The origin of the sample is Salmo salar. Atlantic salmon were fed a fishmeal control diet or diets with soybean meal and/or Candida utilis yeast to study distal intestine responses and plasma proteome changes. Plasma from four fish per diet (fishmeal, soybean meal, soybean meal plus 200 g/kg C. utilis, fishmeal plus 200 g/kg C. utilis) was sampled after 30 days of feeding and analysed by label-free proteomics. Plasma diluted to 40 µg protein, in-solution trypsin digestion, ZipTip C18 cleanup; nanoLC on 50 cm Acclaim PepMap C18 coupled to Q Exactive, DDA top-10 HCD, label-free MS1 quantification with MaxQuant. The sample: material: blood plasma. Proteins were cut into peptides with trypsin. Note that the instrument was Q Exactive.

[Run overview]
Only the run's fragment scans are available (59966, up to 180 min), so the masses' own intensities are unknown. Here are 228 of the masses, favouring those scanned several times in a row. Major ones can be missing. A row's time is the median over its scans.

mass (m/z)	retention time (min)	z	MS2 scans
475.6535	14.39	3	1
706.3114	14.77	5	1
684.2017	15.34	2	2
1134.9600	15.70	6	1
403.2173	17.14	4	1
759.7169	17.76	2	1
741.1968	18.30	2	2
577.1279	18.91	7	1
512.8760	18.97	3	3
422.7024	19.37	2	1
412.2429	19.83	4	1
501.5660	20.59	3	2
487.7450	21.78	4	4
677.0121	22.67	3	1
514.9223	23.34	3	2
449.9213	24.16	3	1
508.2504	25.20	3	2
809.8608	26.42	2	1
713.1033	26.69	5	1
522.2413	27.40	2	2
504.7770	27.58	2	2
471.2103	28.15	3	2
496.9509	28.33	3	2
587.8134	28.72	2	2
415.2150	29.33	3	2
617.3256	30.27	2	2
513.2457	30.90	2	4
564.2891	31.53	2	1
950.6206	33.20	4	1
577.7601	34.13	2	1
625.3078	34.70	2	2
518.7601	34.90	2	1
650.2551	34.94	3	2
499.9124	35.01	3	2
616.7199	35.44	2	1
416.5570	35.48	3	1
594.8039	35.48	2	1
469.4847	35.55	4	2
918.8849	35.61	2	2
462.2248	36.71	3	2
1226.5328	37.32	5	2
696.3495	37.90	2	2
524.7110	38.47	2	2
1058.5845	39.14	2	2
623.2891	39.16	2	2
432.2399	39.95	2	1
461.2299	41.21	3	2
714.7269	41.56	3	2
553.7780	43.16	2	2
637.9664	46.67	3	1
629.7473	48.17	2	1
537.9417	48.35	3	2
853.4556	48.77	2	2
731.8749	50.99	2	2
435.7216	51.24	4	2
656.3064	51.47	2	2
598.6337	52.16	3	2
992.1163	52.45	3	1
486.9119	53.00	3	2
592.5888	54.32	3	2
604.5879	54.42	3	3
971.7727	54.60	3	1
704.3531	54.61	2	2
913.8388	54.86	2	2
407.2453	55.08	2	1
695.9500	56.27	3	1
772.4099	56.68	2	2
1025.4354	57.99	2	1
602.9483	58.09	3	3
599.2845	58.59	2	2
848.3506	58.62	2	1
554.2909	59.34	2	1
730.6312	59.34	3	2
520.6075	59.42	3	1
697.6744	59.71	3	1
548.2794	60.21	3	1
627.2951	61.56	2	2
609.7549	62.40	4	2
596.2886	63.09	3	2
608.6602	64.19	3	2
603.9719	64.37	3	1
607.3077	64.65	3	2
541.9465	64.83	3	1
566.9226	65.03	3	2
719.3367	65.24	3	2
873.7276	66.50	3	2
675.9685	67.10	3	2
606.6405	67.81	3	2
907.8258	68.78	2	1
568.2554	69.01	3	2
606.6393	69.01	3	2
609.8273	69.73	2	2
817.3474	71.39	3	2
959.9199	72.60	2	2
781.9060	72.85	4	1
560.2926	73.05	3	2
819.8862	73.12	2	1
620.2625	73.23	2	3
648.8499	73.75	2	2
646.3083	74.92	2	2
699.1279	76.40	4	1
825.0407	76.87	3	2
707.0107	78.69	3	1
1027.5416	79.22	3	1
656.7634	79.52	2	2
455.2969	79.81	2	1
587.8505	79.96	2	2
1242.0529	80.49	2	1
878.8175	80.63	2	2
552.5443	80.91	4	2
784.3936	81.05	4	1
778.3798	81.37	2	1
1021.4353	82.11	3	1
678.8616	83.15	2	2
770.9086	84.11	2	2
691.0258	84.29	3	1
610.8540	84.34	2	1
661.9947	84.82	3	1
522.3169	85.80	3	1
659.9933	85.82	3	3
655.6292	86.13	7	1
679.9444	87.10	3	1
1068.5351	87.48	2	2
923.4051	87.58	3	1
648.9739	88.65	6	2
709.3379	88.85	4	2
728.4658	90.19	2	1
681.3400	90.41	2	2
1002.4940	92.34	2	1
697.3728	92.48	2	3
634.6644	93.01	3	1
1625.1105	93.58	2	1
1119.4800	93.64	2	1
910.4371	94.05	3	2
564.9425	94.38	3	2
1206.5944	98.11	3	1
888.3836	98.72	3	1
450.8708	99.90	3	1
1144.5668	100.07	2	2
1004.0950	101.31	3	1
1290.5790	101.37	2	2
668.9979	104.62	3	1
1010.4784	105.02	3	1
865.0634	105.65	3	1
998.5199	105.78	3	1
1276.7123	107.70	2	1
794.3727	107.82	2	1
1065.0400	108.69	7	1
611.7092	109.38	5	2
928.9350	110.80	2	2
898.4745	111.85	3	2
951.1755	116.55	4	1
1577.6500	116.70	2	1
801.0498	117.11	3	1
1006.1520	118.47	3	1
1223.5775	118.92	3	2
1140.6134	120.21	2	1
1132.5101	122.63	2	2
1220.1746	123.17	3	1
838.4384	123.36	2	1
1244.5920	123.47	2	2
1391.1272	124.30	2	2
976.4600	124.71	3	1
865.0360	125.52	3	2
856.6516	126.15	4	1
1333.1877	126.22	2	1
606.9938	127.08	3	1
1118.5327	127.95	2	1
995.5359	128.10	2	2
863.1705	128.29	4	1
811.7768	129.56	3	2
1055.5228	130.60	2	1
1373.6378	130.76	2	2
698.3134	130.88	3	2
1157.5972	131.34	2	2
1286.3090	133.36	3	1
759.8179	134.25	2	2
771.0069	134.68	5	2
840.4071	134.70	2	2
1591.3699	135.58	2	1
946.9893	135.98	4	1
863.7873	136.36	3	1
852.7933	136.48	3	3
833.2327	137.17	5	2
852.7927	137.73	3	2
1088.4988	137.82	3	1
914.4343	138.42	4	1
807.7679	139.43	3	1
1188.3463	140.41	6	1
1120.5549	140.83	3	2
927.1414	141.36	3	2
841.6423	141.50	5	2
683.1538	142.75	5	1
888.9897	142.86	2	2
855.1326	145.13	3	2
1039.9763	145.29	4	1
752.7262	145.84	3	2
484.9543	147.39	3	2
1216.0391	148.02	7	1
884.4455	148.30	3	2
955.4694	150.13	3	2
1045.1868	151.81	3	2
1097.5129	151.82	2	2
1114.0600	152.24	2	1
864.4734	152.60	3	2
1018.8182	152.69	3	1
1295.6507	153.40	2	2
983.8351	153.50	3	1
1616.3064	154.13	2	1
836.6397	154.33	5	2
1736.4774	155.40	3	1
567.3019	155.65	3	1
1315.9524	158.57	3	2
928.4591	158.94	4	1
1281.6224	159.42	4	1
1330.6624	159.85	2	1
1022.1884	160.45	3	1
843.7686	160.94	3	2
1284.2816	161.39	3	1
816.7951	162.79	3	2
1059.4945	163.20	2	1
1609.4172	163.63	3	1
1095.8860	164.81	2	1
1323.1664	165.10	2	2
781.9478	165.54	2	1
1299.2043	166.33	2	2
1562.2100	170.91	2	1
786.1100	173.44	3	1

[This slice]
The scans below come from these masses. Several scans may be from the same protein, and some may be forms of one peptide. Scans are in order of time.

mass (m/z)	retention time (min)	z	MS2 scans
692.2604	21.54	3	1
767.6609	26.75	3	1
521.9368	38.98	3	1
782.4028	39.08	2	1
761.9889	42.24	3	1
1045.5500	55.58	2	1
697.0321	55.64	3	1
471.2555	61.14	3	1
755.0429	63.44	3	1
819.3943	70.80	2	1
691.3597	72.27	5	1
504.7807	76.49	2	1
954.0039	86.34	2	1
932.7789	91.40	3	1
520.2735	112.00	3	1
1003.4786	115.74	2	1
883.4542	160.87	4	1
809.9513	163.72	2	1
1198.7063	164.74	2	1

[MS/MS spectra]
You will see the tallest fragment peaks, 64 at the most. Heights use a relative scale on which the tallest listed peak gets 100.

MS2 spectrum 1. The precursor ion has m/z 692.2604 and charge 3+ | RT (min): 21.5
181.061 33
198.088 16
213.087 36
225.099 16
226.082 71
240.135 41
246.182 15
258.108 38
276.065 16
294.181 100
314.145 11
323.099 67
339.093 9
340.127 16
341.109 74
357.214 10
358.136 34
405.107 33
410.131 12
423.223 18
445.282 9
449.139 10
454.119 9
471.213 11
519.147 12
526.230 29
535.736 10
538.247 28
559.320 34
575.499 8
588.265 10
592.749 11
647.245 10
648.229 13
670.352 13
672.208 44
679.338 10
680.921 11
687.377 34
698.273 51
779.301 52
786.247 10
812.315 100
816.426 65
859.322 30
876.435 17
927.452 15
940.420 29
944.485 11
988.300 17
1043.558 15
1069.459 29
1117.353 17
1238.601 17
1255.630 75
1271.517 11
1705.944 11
Assigned peaks:
- y(2), 294.181
- y(3), 423.223
- y(4), 538.247
- y(5), 698.273
- y(6), 812.315
- y(7), 940.420
- y(8), 1069.459
- y(9)^2, 592.749
- y(10), 1271.517
- y(13)^2, 779.301
- y(14)^2, 859.322
- b(3), 358.136
- y(8)-H2O^2, 526.230
- b(2)-H2O, 225.099
- b(2)-NH3, 226.082
- b(3)-H2O, 340.127
- b(3)-NH3, 341.109
- b(6)-H2O, 672.208
- b(7)-H2O, 786.247
- b(9)-H2O, 988.300
- b(10)-H2O, 1117.353
- int(DC[Carbamidomethyl]), 276.065
- int(C[Carbamidomethyl]DE), 405.107
- int(NC[Carbamidomethyl]DE), 519.147
Ranking: {"QNDC[Carbamidomethyl]GDNSDEKNC[Carbamidomethyl]DEFK": 0.99}

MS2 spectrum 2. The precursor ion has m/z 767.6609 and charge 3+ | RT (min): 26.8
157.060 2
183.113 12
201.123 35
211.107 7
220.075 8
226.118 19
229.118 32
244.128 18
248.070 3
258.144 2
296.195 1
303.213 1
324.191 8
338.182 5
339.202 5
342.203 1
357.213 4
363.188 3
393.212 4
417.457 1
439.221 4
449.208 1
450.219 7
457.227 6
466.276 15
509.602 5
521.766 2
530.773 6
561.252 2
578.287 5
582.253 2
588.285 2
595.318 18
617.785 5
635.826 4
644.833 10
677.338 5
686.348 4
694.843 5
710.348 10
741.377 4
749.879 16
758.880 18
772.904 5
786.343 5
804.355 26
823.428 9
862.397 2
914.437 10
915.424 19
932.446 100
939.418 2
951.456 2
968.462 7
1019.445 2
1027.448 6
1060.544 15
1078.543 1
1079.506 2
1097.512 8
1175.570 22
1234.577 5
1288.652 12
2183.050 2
Assigned peaks:
- y(3), 363.188
- y(4), 450.219
- y(5), 578.287
- y(6), 677.338
- y(9), 968.462
- y(10), 1097.512
- y(11), 1234.577
- y(11)^2, 617.785
- y(15)^2, 862.397
- y(18)^2, 1027.448
- b(2), 248.070
- y(2)-H2O, 258.144
- y(5)-NH3, 561.252
- y(9)-NH3, 951.456
- y(10)-H2O, 1079.506
- a(2), 220.075
Ranking: {"C[Carbamidomethyl]SDNTMTEKHEGSFVQSSEK": 0.90}

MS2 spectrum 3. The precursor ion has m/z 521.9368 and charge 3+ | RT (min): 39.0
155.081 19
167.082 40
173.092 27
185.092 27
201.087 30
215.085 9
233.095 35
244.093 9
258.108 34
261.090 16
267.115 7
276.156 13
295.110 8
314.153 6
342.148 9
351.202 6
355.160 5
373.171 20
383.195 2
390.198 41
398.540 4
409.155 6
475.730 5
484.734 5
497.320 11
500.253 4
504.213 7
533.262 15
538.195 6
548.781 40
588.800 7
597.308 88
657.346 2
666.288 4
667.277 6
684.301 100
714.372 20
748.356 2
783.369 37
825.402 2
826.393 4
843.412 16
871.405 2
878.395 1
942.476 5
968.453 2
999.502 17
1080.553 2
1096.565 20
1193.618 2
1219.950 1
Assigned peaks:
- y(4), 497.320
- y(5), 657.346
- y(6), 714.372
- y(7), 843.412
- y(8), 942.476
- y(9), 999.502
- y(9)^2, 500.253
- y(10), 1096.565
- y(10)^2, 548.781
- y(11), 1193.618
- y(11)^2, 597.308
- b(2), 201.087
- b(3), 258.108
- y(7)-H2O, 825.402
- y(7)-NH3, 826.393
- y(11)-NH3^2, 588.800
- a(2), 173.092
- int(PG), 155.081
- int(PPGV), 351.202
- int(PGVE), 383.195
Ranking: {"AEGLPPGVEGC[Carbamidomethyl]PRPK": 0.99}

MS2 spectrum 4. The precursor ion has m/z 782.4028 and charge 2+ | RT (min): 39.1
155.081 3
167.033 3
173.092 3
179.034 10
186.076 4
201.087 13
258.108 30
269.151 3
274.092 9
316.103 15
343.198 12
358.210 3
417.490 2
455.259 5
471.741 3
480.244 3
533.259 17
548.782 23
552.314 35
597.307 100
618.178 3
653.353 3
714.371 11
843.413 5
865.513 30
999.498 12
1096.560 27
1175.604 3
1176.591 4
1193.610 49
Same neutral mass as scan 3, at another charge and at about the same time. Recurring here: scan 3's b(3), y(6), y(7), y(9), y(10), y(10)^2, y(11) and y(11)^2.
Assigned peaks:
- y(6), 714.371
- y(7), 843.413
- y(8)^2, 471.741
- y(9), 999.498
- y(10), 1096.560
- y(10)^2, 548.782
- y(11), 1193.610
- y(11)^2, 597.307
- b(2), 201.087
- b(3), 258.108
- y(11)-H2O, 1175.604
- y(11)-NH3, 1176.591
- a(2), 173.092
- int(PG), 155.081
- int(PPGVE), 480.244
Ranking: {"AEGLPPGVEGC[Carbamidomethyl]PRPK": 0.99}

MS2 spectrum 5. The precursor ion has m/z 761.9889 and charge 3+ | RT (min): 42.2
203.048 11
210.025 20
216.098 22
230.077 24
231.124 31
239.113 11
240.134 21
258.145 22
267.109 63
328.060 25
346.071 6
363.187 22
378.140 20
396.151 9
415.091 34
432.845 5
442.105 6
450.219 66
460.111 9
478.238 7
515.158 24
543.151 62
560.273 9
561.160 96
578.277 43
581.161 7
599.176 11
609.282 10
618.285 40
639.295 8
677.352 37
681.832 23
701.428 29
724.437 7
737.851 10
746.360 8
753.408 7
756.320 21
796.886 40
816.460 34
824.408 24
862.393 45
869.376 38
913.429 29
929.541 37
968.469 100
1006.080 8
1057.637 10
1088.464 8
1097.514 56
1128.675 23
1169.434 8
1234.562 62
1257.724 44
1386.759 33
Relative to scan 2, this peptide measures about 17.02 Da lighter. Shared peaks include scan 2's y(3), y(4), y(5), y(6), y(9), y(10), y(11) and y(15)^2.
Assigned peaks:
- y(3), 363.187
- y(4), 450.219
- y(5), 578.277
- y(6), 677.352
- y(7), 824.408
- y(9), 968.469
- y(10), 1097.514
- y(11), 1234.562
- y(12)^2, 681.832
- y(13)^2, 746.360
- y(14)^2, 796.886
- y(15)^2, 862.393
- b(3), 346.071
- b(4), 460.111
- b(5), 561.160
- y(2)-H2O, 258.145
- y(5)-H2O, 560.273
- y(11)-NH3^2, 609.282
- y(13)-NH3^2, 737.851
- b(3)-H2O, 328.060
- b(4)-H2O, 442.105
- b(5)-H2O, 543.151
- b(10)-H2O, 1169.434
- a(2), 203.048
- precursor-NH3^3, 756.320
- int(NT), 216.098
- int(DN), 230.077
- int(HE-CO), 239.113
- int(HE), 267.109
Ranking: {"C[Pyro-carbamidomethyl]SDNTMTEKHEGSFVQSSEK": 0.70}

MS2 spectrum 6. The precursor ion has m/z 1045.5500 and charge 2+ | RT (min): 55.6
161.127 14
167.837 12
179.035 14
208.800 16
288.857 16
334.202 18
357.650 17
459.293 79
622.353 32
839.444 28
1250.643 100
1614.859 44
Assigned peaks:
- y(4), 459.293
- y(5), 622.353
- y(11), 1250.643
- y(15), 1614.859
- b(8), 839.444
Ranking: {"KVC[Carbamidomethyl]SPPAVPEGMTLYPSKK picked at isotope +1": 0.60}

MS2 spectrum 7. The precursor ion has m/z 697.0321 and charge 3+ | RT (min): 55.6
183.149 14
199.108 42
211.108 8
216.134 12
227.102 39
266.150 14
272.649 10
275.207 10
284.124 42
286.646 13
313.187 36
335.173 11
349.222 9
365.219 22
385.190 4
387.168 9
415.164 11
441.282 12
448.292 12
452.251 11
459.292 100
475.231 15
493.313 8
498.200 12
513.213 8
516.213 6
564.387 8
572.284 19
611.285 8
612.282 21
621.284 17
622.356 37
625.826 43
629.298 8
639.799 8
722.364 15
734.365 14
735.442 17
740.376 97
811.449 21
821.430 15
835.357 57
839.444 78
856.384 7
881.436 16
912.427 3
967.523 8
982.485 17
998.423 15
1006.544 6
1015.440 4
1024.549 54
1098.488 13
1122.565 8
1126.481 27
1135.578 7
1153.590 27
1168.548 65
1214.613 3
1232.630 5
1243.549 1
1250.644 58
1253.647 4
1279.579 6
Assigned peaks:
- y(2), 275.207
- y(4), 459.292
- y(5), 622.356
- y(6), 735.442
- y(8), 967.523
- y(9), 1024.549
- y(10), 1153.590
- y(11), 1250.644
- y(11)^2, 625.826
- b(4), 475.231
- b(5), 572.284
- b(5)^2, 286.646
- b(6)^2, 335.173
- b(7), 740.376
- b(8), 839.444
- b(11), 1122.565
- b(14)^2, 734.365
- y(4)-H2O, 441.282
- y(9)-H2O, 1006.544
- y(10)-H2O, 1135.578
- y(11)-H2O, 1232.630
- b(7)-H2O, 722.364
- b(8)-H2O, 821.430
- a(8), 811.449
- int(PE-CO), 199.108
- int(SK), 216.134
- int(PE), 227.102
- int(PPA), 266.150
- int(PEG), 284.124
- int(PSK), 313.187
- int(PPAV), 365.219
- int(PEGM), 415.164
- int(PEGMT), 516.213
- int(PEGMTL), 629.298
Ranking: {"KVC[Carbamidomethyl]SPPAVPEGMTLYPSKK": 0.99}

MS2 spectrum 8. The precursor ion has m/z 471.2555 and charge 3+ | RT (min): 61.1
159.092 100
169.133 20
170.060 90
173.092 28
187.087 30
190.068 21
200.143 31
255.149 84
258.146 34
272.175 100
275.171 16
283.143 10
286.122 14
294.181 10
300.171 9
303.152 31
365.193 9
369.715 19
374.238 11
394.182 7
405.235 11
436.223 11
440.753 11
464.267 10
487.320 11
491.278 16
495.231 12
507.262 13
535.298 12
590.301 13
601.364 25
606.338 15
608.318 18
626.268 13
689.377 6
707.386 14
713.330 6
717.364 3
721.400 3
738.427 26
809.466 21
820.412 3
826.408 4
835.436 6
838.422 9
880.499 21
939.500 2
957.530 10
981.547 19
Assigned peaks:
- y(2), 275.171
- y(3), 374.238
- y(4), 487.320
- y(5), 601.364
- y(6), 738.427
- y(6)^2, 369.715
- y(7), 809.466
- y(7)^2, 405.235
- y(8), 880.499
- y(8)^2, 440.753
- y(9), 981.547
- y(9)^2, 491.278
- b(2), 300.171
- y(2)-NH3, 258.146
- y(6)-NH3, 721.400
- a(2), 272.175
- int(TA), 173.092
- int(HNL), 365.193
- int(AAHN), 394.182
- imm W, 159.092
Ranking: {"WIMTAAHNLVQK": 0.99}

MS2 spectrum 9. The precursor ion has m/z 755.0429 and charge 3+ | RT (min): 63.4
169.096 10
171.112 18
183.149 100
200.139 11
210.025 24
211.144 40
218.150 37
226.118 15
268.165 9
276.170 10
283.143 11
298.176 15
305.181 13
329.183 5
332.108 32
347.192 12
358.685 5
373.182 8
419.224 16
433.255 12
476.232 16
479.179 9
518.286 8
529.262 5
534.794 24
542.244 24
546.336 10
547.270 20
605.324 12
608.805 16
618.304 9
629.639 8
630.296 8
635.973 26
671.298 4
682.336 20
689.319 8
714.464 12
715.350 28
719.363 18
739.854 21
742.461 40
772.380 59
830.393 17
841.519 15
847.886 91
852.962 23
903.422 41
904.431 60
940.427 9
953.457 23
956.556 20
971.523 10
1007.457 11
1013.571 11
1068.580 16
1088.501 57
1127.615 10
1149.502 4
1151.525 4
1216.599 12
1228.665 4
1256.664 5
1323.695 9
Assigned peaks:
- y(2), 218.150
- y(3), 305.181
- y(4), 419.224
- y(5), 518.286
- y(6), 605.324
- y(7), 719.363
- y(9), 1007.457
- b(3), 433.255
- b(4), 546.336
- b(6), 742.461
- b(7), 841.519
- b(8), 956.556
- b(9), 1013.571
- b(10), 1127.615
- b(11), 1256.664
- y(2)-H2O, 200.139
- y(8)-NH3, 830.393
- a(6), 714.464
- a(11), 1228.665
Ranking: {"YIRLPVVDGNEC[Carbamidomethyl]QNSVNSAK": 0.99}

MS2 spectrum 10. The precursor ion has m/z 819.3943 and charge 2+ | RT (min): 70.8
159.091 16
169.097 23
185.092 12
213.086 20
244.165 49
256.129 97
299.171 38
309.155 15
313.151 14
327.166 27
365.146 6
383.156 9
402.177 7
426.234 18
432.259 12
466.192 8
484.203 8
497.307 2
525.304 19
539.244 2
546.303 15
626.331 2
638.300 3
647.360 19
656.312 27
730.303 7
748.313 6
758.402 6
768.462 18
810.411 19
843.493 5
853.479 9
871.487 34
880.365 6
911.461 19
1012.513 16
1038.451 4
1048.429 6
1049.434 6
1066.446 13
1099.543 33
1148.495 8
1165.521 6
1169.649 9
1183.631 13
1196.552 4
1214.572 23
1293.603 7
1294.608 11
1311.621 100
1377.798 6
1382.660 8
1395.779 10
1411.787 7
Assigned peaks:
- y(3), 432.259
- y(4), 546.303
- y(5), 647.360
- y(6), 810.411
- y(7), 911.461
- y(8), 1012.513
- y(9), 1099.543
- y(10), 1214.572
- y(11), 1311.621
- y(11)^2, 656.312
- y(12), 1382.660
- b(3), 256.129
- b(4), 327.166
- b(6), 539.244
- y(10)-H2O, 1196.552
- y(11)-H2O, 1293.603
- y(11)-NH3, 1294.608
- b(4)-H2O, 309.155
- a(4), 299.171
- int(PA), 169.097
- int(PD-CO), 185.092
- int(PD), 213.086
- int(TNW), 402.177
- imm W, 159.091
Ranking: {"TGPAPDSTTYTNWVK": 0.99}

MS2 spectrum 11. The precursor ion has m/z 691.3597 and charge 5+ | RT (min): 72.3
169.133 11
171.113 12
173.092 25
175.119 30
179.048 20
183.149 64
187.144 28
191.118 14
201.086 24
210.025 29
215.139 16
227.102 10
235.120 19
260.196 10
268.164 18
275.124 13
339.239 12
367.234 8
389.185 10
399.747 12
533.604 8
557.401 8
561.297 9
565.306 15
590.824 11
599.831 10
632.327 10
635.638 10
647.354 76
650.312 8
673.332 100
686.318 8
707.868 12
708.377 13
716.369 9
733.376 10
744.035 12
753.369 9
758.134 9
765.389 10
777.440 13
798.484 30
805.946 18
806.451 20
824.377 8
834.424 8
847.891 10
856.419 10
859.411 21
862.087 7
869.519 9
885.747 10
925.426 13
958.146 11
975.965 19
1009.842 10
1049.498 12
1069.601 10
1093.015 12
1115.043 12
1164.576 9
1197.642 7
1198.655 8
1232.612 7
Assigned peaks:
- y(2), 260.196
- y(3)^2, 187.144
- y(5), 557.401
- y(15)^2, 856.419
- y(19)^2, 1115.043
- y(27)^3, 1009.842
- b(2), 215.139
Ranking: {"LTPLGVASLHPHPEYKNPDNANYNHDIALIK picked at isotope +1": 0.55}

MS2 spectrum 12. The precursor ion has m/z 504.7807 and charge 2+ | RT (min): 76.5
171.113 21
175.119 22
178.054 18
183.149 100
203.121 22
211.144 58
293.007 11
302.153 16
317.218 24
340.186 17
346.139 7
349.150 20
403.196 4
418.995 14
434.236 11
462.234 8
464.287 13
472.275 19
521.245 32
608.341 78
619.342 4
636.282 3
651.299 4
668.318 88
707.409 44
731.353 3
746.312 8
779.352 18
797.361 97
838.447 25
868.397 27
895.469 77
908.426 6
Assigned peaks:
- y(3), 317.218
- y(4), 464.287
- y(6), 608.341
- y(7), 707.409
- y(8), 838.447
- y(9), 895.469
- b(2), 171.113
- b(3), 302.153
- b(8)-H2O, 731.353
- int(SGFG), 349.150
Ranking: {"IGMVSGFGIK": 0.99}

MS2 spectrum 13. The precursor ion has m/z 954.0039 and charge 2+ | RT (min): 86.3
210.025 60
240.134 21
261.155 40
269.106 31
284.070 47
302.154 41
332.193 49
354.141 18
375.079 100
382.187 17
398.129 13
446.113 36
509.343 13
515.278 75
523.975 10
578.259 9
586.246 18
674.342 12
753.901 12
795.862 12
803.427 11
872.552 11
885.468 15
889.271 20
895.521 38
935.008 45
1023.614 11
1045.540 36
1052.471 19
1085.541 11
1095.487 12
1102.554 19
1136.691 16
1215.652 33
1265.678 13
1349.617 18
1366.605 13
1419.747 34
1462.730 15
Assigned peaks:
- y(2), 261.155
- y(3), 332.193
- y(9), 1045.540
- y(11), 1215.652
- y(13), 1419.747
- y(14)^2, 753.901
- y(15)^2, 803.427
- b(3), 302.154
- b(13), 1349.617
- b(14), 1462.730
- b(7)-H2O, 674.342
- b(11)-NH3, 1102.554
Ranking: {"IGMVSGFGIKEDDIIANK": 0.99}

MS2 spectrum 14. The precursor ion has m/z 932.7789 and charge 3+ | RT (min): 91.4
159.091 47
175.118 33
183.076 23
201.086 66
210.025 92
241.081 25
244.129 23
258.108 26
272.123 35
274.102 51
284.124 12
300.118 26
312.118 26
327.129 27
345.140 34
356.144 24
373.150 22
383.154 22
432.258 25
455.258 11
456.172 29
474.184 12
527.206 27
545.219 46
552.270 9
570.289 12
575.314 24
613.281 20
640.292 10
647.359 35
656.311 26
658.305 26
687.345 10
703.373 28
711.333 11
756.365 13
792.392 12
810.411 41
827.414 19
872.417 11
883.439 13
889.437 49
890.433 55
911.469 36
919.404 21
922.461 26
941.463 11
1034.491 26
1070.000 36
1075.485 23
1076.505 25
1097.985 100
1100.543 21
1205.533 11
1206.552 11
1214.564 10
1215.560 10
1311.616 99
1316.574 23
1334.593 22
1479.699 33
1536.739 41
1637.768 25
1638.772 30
Assigned peaks:
- y(3), 432.258
- y(5), 647.359
- y(6), 810.411
- y(7), 911.469
- y(10), 1214.564
- y(11), 1311.616
- y(11)^2, 656.311
- y(13), 1479.699
- y(14), 1536.739
- y(15), 1637.768
- y(16)^2, 883.439
- b(3), 274.102
- b(4), 345.140
- b(5), 474.184
- b(6), 545.219
- b(7), 658.305
- y(6)-H2O, 792.392
- b(4)-H2O, 327.129
- b(5)-H2O, 456.172
- b(6)-H2O, 527.206
- b(7)-H2O, 640.292
- b(8)-H2O, 711.333
- b(25)-NH3^2, 1316.574
- int(EA-H2O), 183.076
- int(EA), 201.086
- int(DK), 244.129
- int(GEA), 258.108
- int(AEA), 272.123
- int(APD), 284.124
- int(PDS), 300.118
- int(AWD), 373.150
- imm W, 159.091
- y(10) 13C, 1215.560
- y(15) 13C, 1638.772
Ranking: {"SGEAEALAWDKTGPAPDSTTYTNWVK picked at isotope +1": 0.99}

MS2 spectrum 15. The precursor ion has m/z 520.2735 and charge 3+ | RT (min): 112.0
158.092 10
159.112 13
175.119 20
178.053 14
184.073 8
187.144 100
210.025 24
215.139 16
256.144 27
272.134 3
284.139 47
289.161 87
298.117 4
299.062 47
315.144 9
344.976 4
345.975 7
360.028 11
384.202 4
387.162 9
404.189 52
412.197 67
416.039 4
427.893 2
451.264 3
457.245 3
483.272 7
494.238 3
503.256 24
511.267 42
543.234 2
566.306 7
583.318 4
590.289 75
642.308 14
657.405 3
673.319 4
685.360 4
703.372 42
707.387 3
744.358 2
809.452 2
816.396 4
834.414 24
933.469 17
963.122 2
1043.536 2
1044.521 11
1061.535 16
Assigned peaks:
- y(1), 175.119
- y(3), 289.161
- y(4), 404.189
- y(5), 503.256
- y(6), 590.289
- y(7), 703.372
- y(8), 834.414
- y(10), 1061.535
- b(2), 215.139
- y(1)-NH3, 158.092
- y(3)-NH3, 272.134
- y(4)-NH3, 387.162
- y(7)-H2O, 685.360
- y(8)-H2O, 816.396
- y(10)-H2O, 1043.536
- y(10)-NH3, 1044.521
- b(6)-H2O, 707.387
- a(2), 187.144
- int(PW-CO), 256.144
- int(PW), 284.139
- int(WQ), 315.144
- int(PWQ), 412.197
- int(PWQV), 511.267
- int(PWQVM), 642.308
Ranking: {"TIPWQVMLSVDGGR": 0.99}

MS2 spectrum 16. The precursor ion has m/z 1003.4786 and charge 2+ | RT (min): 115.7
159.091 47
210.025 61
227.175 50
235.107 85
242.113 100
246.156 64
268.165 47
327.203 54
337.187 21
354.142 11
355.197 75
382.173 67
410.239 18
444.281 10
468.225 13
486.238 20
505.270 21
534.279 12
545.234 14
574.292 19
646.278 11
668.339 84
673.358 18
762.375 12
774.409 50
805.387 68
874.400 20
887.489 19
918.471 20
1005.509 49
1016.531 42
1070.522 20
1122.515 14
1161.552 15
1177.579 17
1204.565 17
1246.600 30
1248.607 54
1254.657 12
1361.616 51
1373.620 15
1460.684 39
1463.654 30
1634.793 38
Assigned peaks:
- y(4), 505.270
- y(5), 668.339
- y(6), 805.387
- y(7), 918.471
- y(8), 1005.509
- y(10), 1248.607
- imm W, 159.091
Ranking: {"DWAGLSQGWSLHYTTQR": 0.90}

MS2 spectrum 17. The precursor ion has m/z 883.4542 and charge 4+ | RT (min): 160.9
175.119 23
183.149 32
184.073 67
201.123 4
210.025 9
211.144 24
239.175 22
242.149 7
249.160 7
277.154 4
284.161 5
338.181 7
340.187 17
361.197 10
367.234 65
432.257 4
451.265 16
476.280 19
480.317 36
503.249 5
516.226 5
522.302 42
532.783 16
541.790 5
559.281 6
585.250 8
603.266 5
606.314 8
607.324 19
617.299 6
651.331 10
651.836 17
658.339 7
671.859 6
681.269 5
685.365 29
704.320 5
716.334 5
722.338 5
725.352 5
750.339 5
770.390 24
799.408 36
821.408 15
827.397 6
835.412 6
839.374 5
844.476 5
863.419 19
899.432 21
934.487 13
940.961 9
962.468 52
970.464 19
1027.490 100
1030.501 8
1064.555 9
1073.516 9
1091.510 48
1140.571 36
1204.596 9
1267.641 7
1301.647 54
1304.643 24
Assigned peaks:
- y(1), 175.119
- y(2), 338.181
- y(3), 451.265
- y(4), 522.302
- y(5), 685.365
- y(6), 799.408
- y(7), 962.468
- y(8), 1091.510
- y(9), 1204.596
- y(10), 1301.647
- y(10)^2, 651.331
- b(6), 658.339
- b(7), 821.408
- b(8), 934.487
- b(2)-NH3, 211.144
- int(PLE), 340.187
- int(PLEY), 503.249
- y(10)^2 13C, 651.836
Ranking: {"VKDSDLYLTENFLQFLTSLPLEYNYALYR picked at isotope +2": 0.65, "VKDSDLYLTEN[Deamidated]FLQFLTSLPLEYNYALYR picked at isotope +1": 0.20}

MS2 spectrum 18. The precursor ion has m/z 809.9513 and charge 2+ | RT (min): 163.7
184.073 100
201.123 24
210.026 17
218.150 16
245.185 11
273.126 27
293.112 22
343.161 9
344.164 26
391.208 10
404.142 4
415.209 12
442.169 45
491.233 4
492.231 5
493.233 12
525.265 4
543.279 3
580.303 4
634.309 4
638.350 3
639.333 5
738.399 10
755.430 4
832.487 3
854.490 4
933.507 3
Assigned peaks:
- y(2), 245.185
- b(2), 201.123
- b(5), 543.279
- b(7), 755.430
- b(8), 854.490
- b(5)-H2O, 525.265
- b(6)-H2O, 638.350
- b(6)-NH3, 639.333
- b(7)-NH3, 738.399
Ranking: {"SLIDNLVVVEYELL": 0.90}

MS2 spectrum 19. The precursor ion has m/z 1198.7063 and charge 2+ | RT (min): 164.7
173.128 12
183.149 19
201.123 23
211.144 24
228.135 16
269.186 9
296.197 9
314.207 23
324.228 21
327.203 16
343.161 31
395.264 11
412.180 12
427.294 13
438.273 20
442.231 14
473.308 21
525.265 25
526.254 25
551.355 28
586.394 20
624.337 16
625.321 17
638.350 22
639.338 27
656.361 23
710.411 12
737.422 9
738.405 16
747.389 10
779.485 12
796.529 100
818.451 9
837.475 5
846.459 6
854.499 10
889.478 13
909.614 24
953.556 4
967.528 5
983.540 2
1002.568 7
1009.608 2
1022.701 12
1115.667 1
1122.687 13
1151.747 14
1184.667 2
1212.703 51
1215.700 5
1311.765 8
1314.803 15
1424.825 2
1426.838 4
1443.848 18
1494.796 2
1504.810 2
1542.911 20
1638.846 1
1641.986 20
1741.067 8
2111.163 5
Against scan 18, the neutral mass is about 777.51 Da heavier. The peaks in common include scan 18's b(2) and b(8). Moved by the same mass: that scan's y(2) to 1022.701 (y(9) here).
Assigned peaks:
- y(4), 473.308
- y(5), 586.394
- y(7), 796.529
- y(8), 909.614
- y(9), 1022.701
- y(10), 1151.747
- y(11), 1314.803
- y(12), 1443.848
- y(13), 1542.911
- y(14), 1641.986
- y(15), 1741.067
- b(2), 201.123
- b(3), 314.207
- b(6), 656.361
- b(8), 854.499
- b(3)-H2O, 296.197
- b(5)-H2O, 525.265
- b(5)-NH3, 526.254
- b(6)-H2O, 638.350
- b(6)-NH3, 639.338
- b(7)-H2O, 737.422
- b(7)-NH3, 738.405
- b(8)-NH3, 837.475
- a(2), 173.128
- int(LP-CO), 183.149
- int(LP), 211.144
- int(NL), 228.135
- int(LLP), 324.228
- int(NLV), 327.203
- int(IDN), 343.161
- int(PIIN), 438.273
- int(DNLV), 442.231
- int(PIINL), 551.355
Ranking: {"SLIDNLVVVEYELLPIINLVK": 0.99}

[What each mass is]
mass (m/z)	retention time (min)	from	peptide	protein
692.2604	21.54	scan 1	QNDC[Carbamidomethyl]GDNSDEKNC[Carbamidomethyl]DEFK	CO6
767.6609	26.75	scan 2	C[Carbamidomethyl]SDNTMTEKHEGSFVQSSEK	CO6
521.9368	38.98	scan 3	AEGLPPGVEGC[Carbamidomethyl]PRPK	CO6
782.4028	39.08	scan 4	AEGLPPGVEGC[Carbamidomethyl]PRPK	CO6
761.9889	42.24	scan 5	C[Pyro-carbamidomethyl]SDNTMTEKHEGSFVQSSEK (uncertain)	CO6, if the peptide is right
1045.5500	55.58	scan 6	KVC[Carbamidomethyl]SPPAVPEGMTLYPSKK picked at isotope +1 (uncertain)	CO6, if the peptide is right
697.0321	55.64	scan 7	KVC[Carbamidomethyl]SPPAVPEGMTLYPSKK	CO6
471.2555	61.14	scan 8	WIMTAAHNLVQK	c1r
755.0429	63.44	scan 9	YIRLPVVDGNEC[Carbamidomethyl]QNSVNSAK	c1r
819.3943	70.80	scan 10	TGPAPDSTTYTNWVK	CO6
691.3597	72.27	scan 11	LTPLGVASLHPHPEYKNPDNANYNHDIALIK picked at isotope +1 (uncertain)	c1r, if the peptide is right
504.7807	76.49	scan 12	IGMVSGFGIK	c1r
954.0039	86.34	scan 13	IGMVSGFGIKEDDIIANK	c1r
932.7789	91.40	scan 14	SGEAEALAWDKTGPAPDSTTYTNWVK picked at isotope +1	CO6
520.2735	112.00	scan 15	TIPWQVMLSVDGGR	c1r
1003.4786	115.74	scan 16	DWAGLSQGWSLHYTTQR	c1r
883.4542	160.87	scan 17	VKDSDLYLTENFLQFLTSLPLEYNYALYR picked at isotope +2 (uncertain)	CO6
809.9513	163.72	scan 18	SLIDNLVVVEYELL	CO6
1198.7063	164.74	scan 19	SLIDNLVVVEYELLPIINLVK	CO6

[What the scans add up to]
- Scans 1, 2, 3, 4, 7, 10, 14, 17, 18 and 19: 9 peptides of Complement component C6 (CO6, C0H9G0). These scans cover residues 161-177, 331-359, 424-443, 453-499, 638-652 and 706-724 of its 940 residues. Scans 5 and 6 may belong here too.
- Scans 8, 9, 12, 13, 15 and 16: 6 peptides of complement subcomponent C1r (c1r, A0ABM3DC40). These scans cover residues 291-307, 467-480, 490-501, 583-600 and 603-622 of its 707 residues. Scan 11 may belong here too.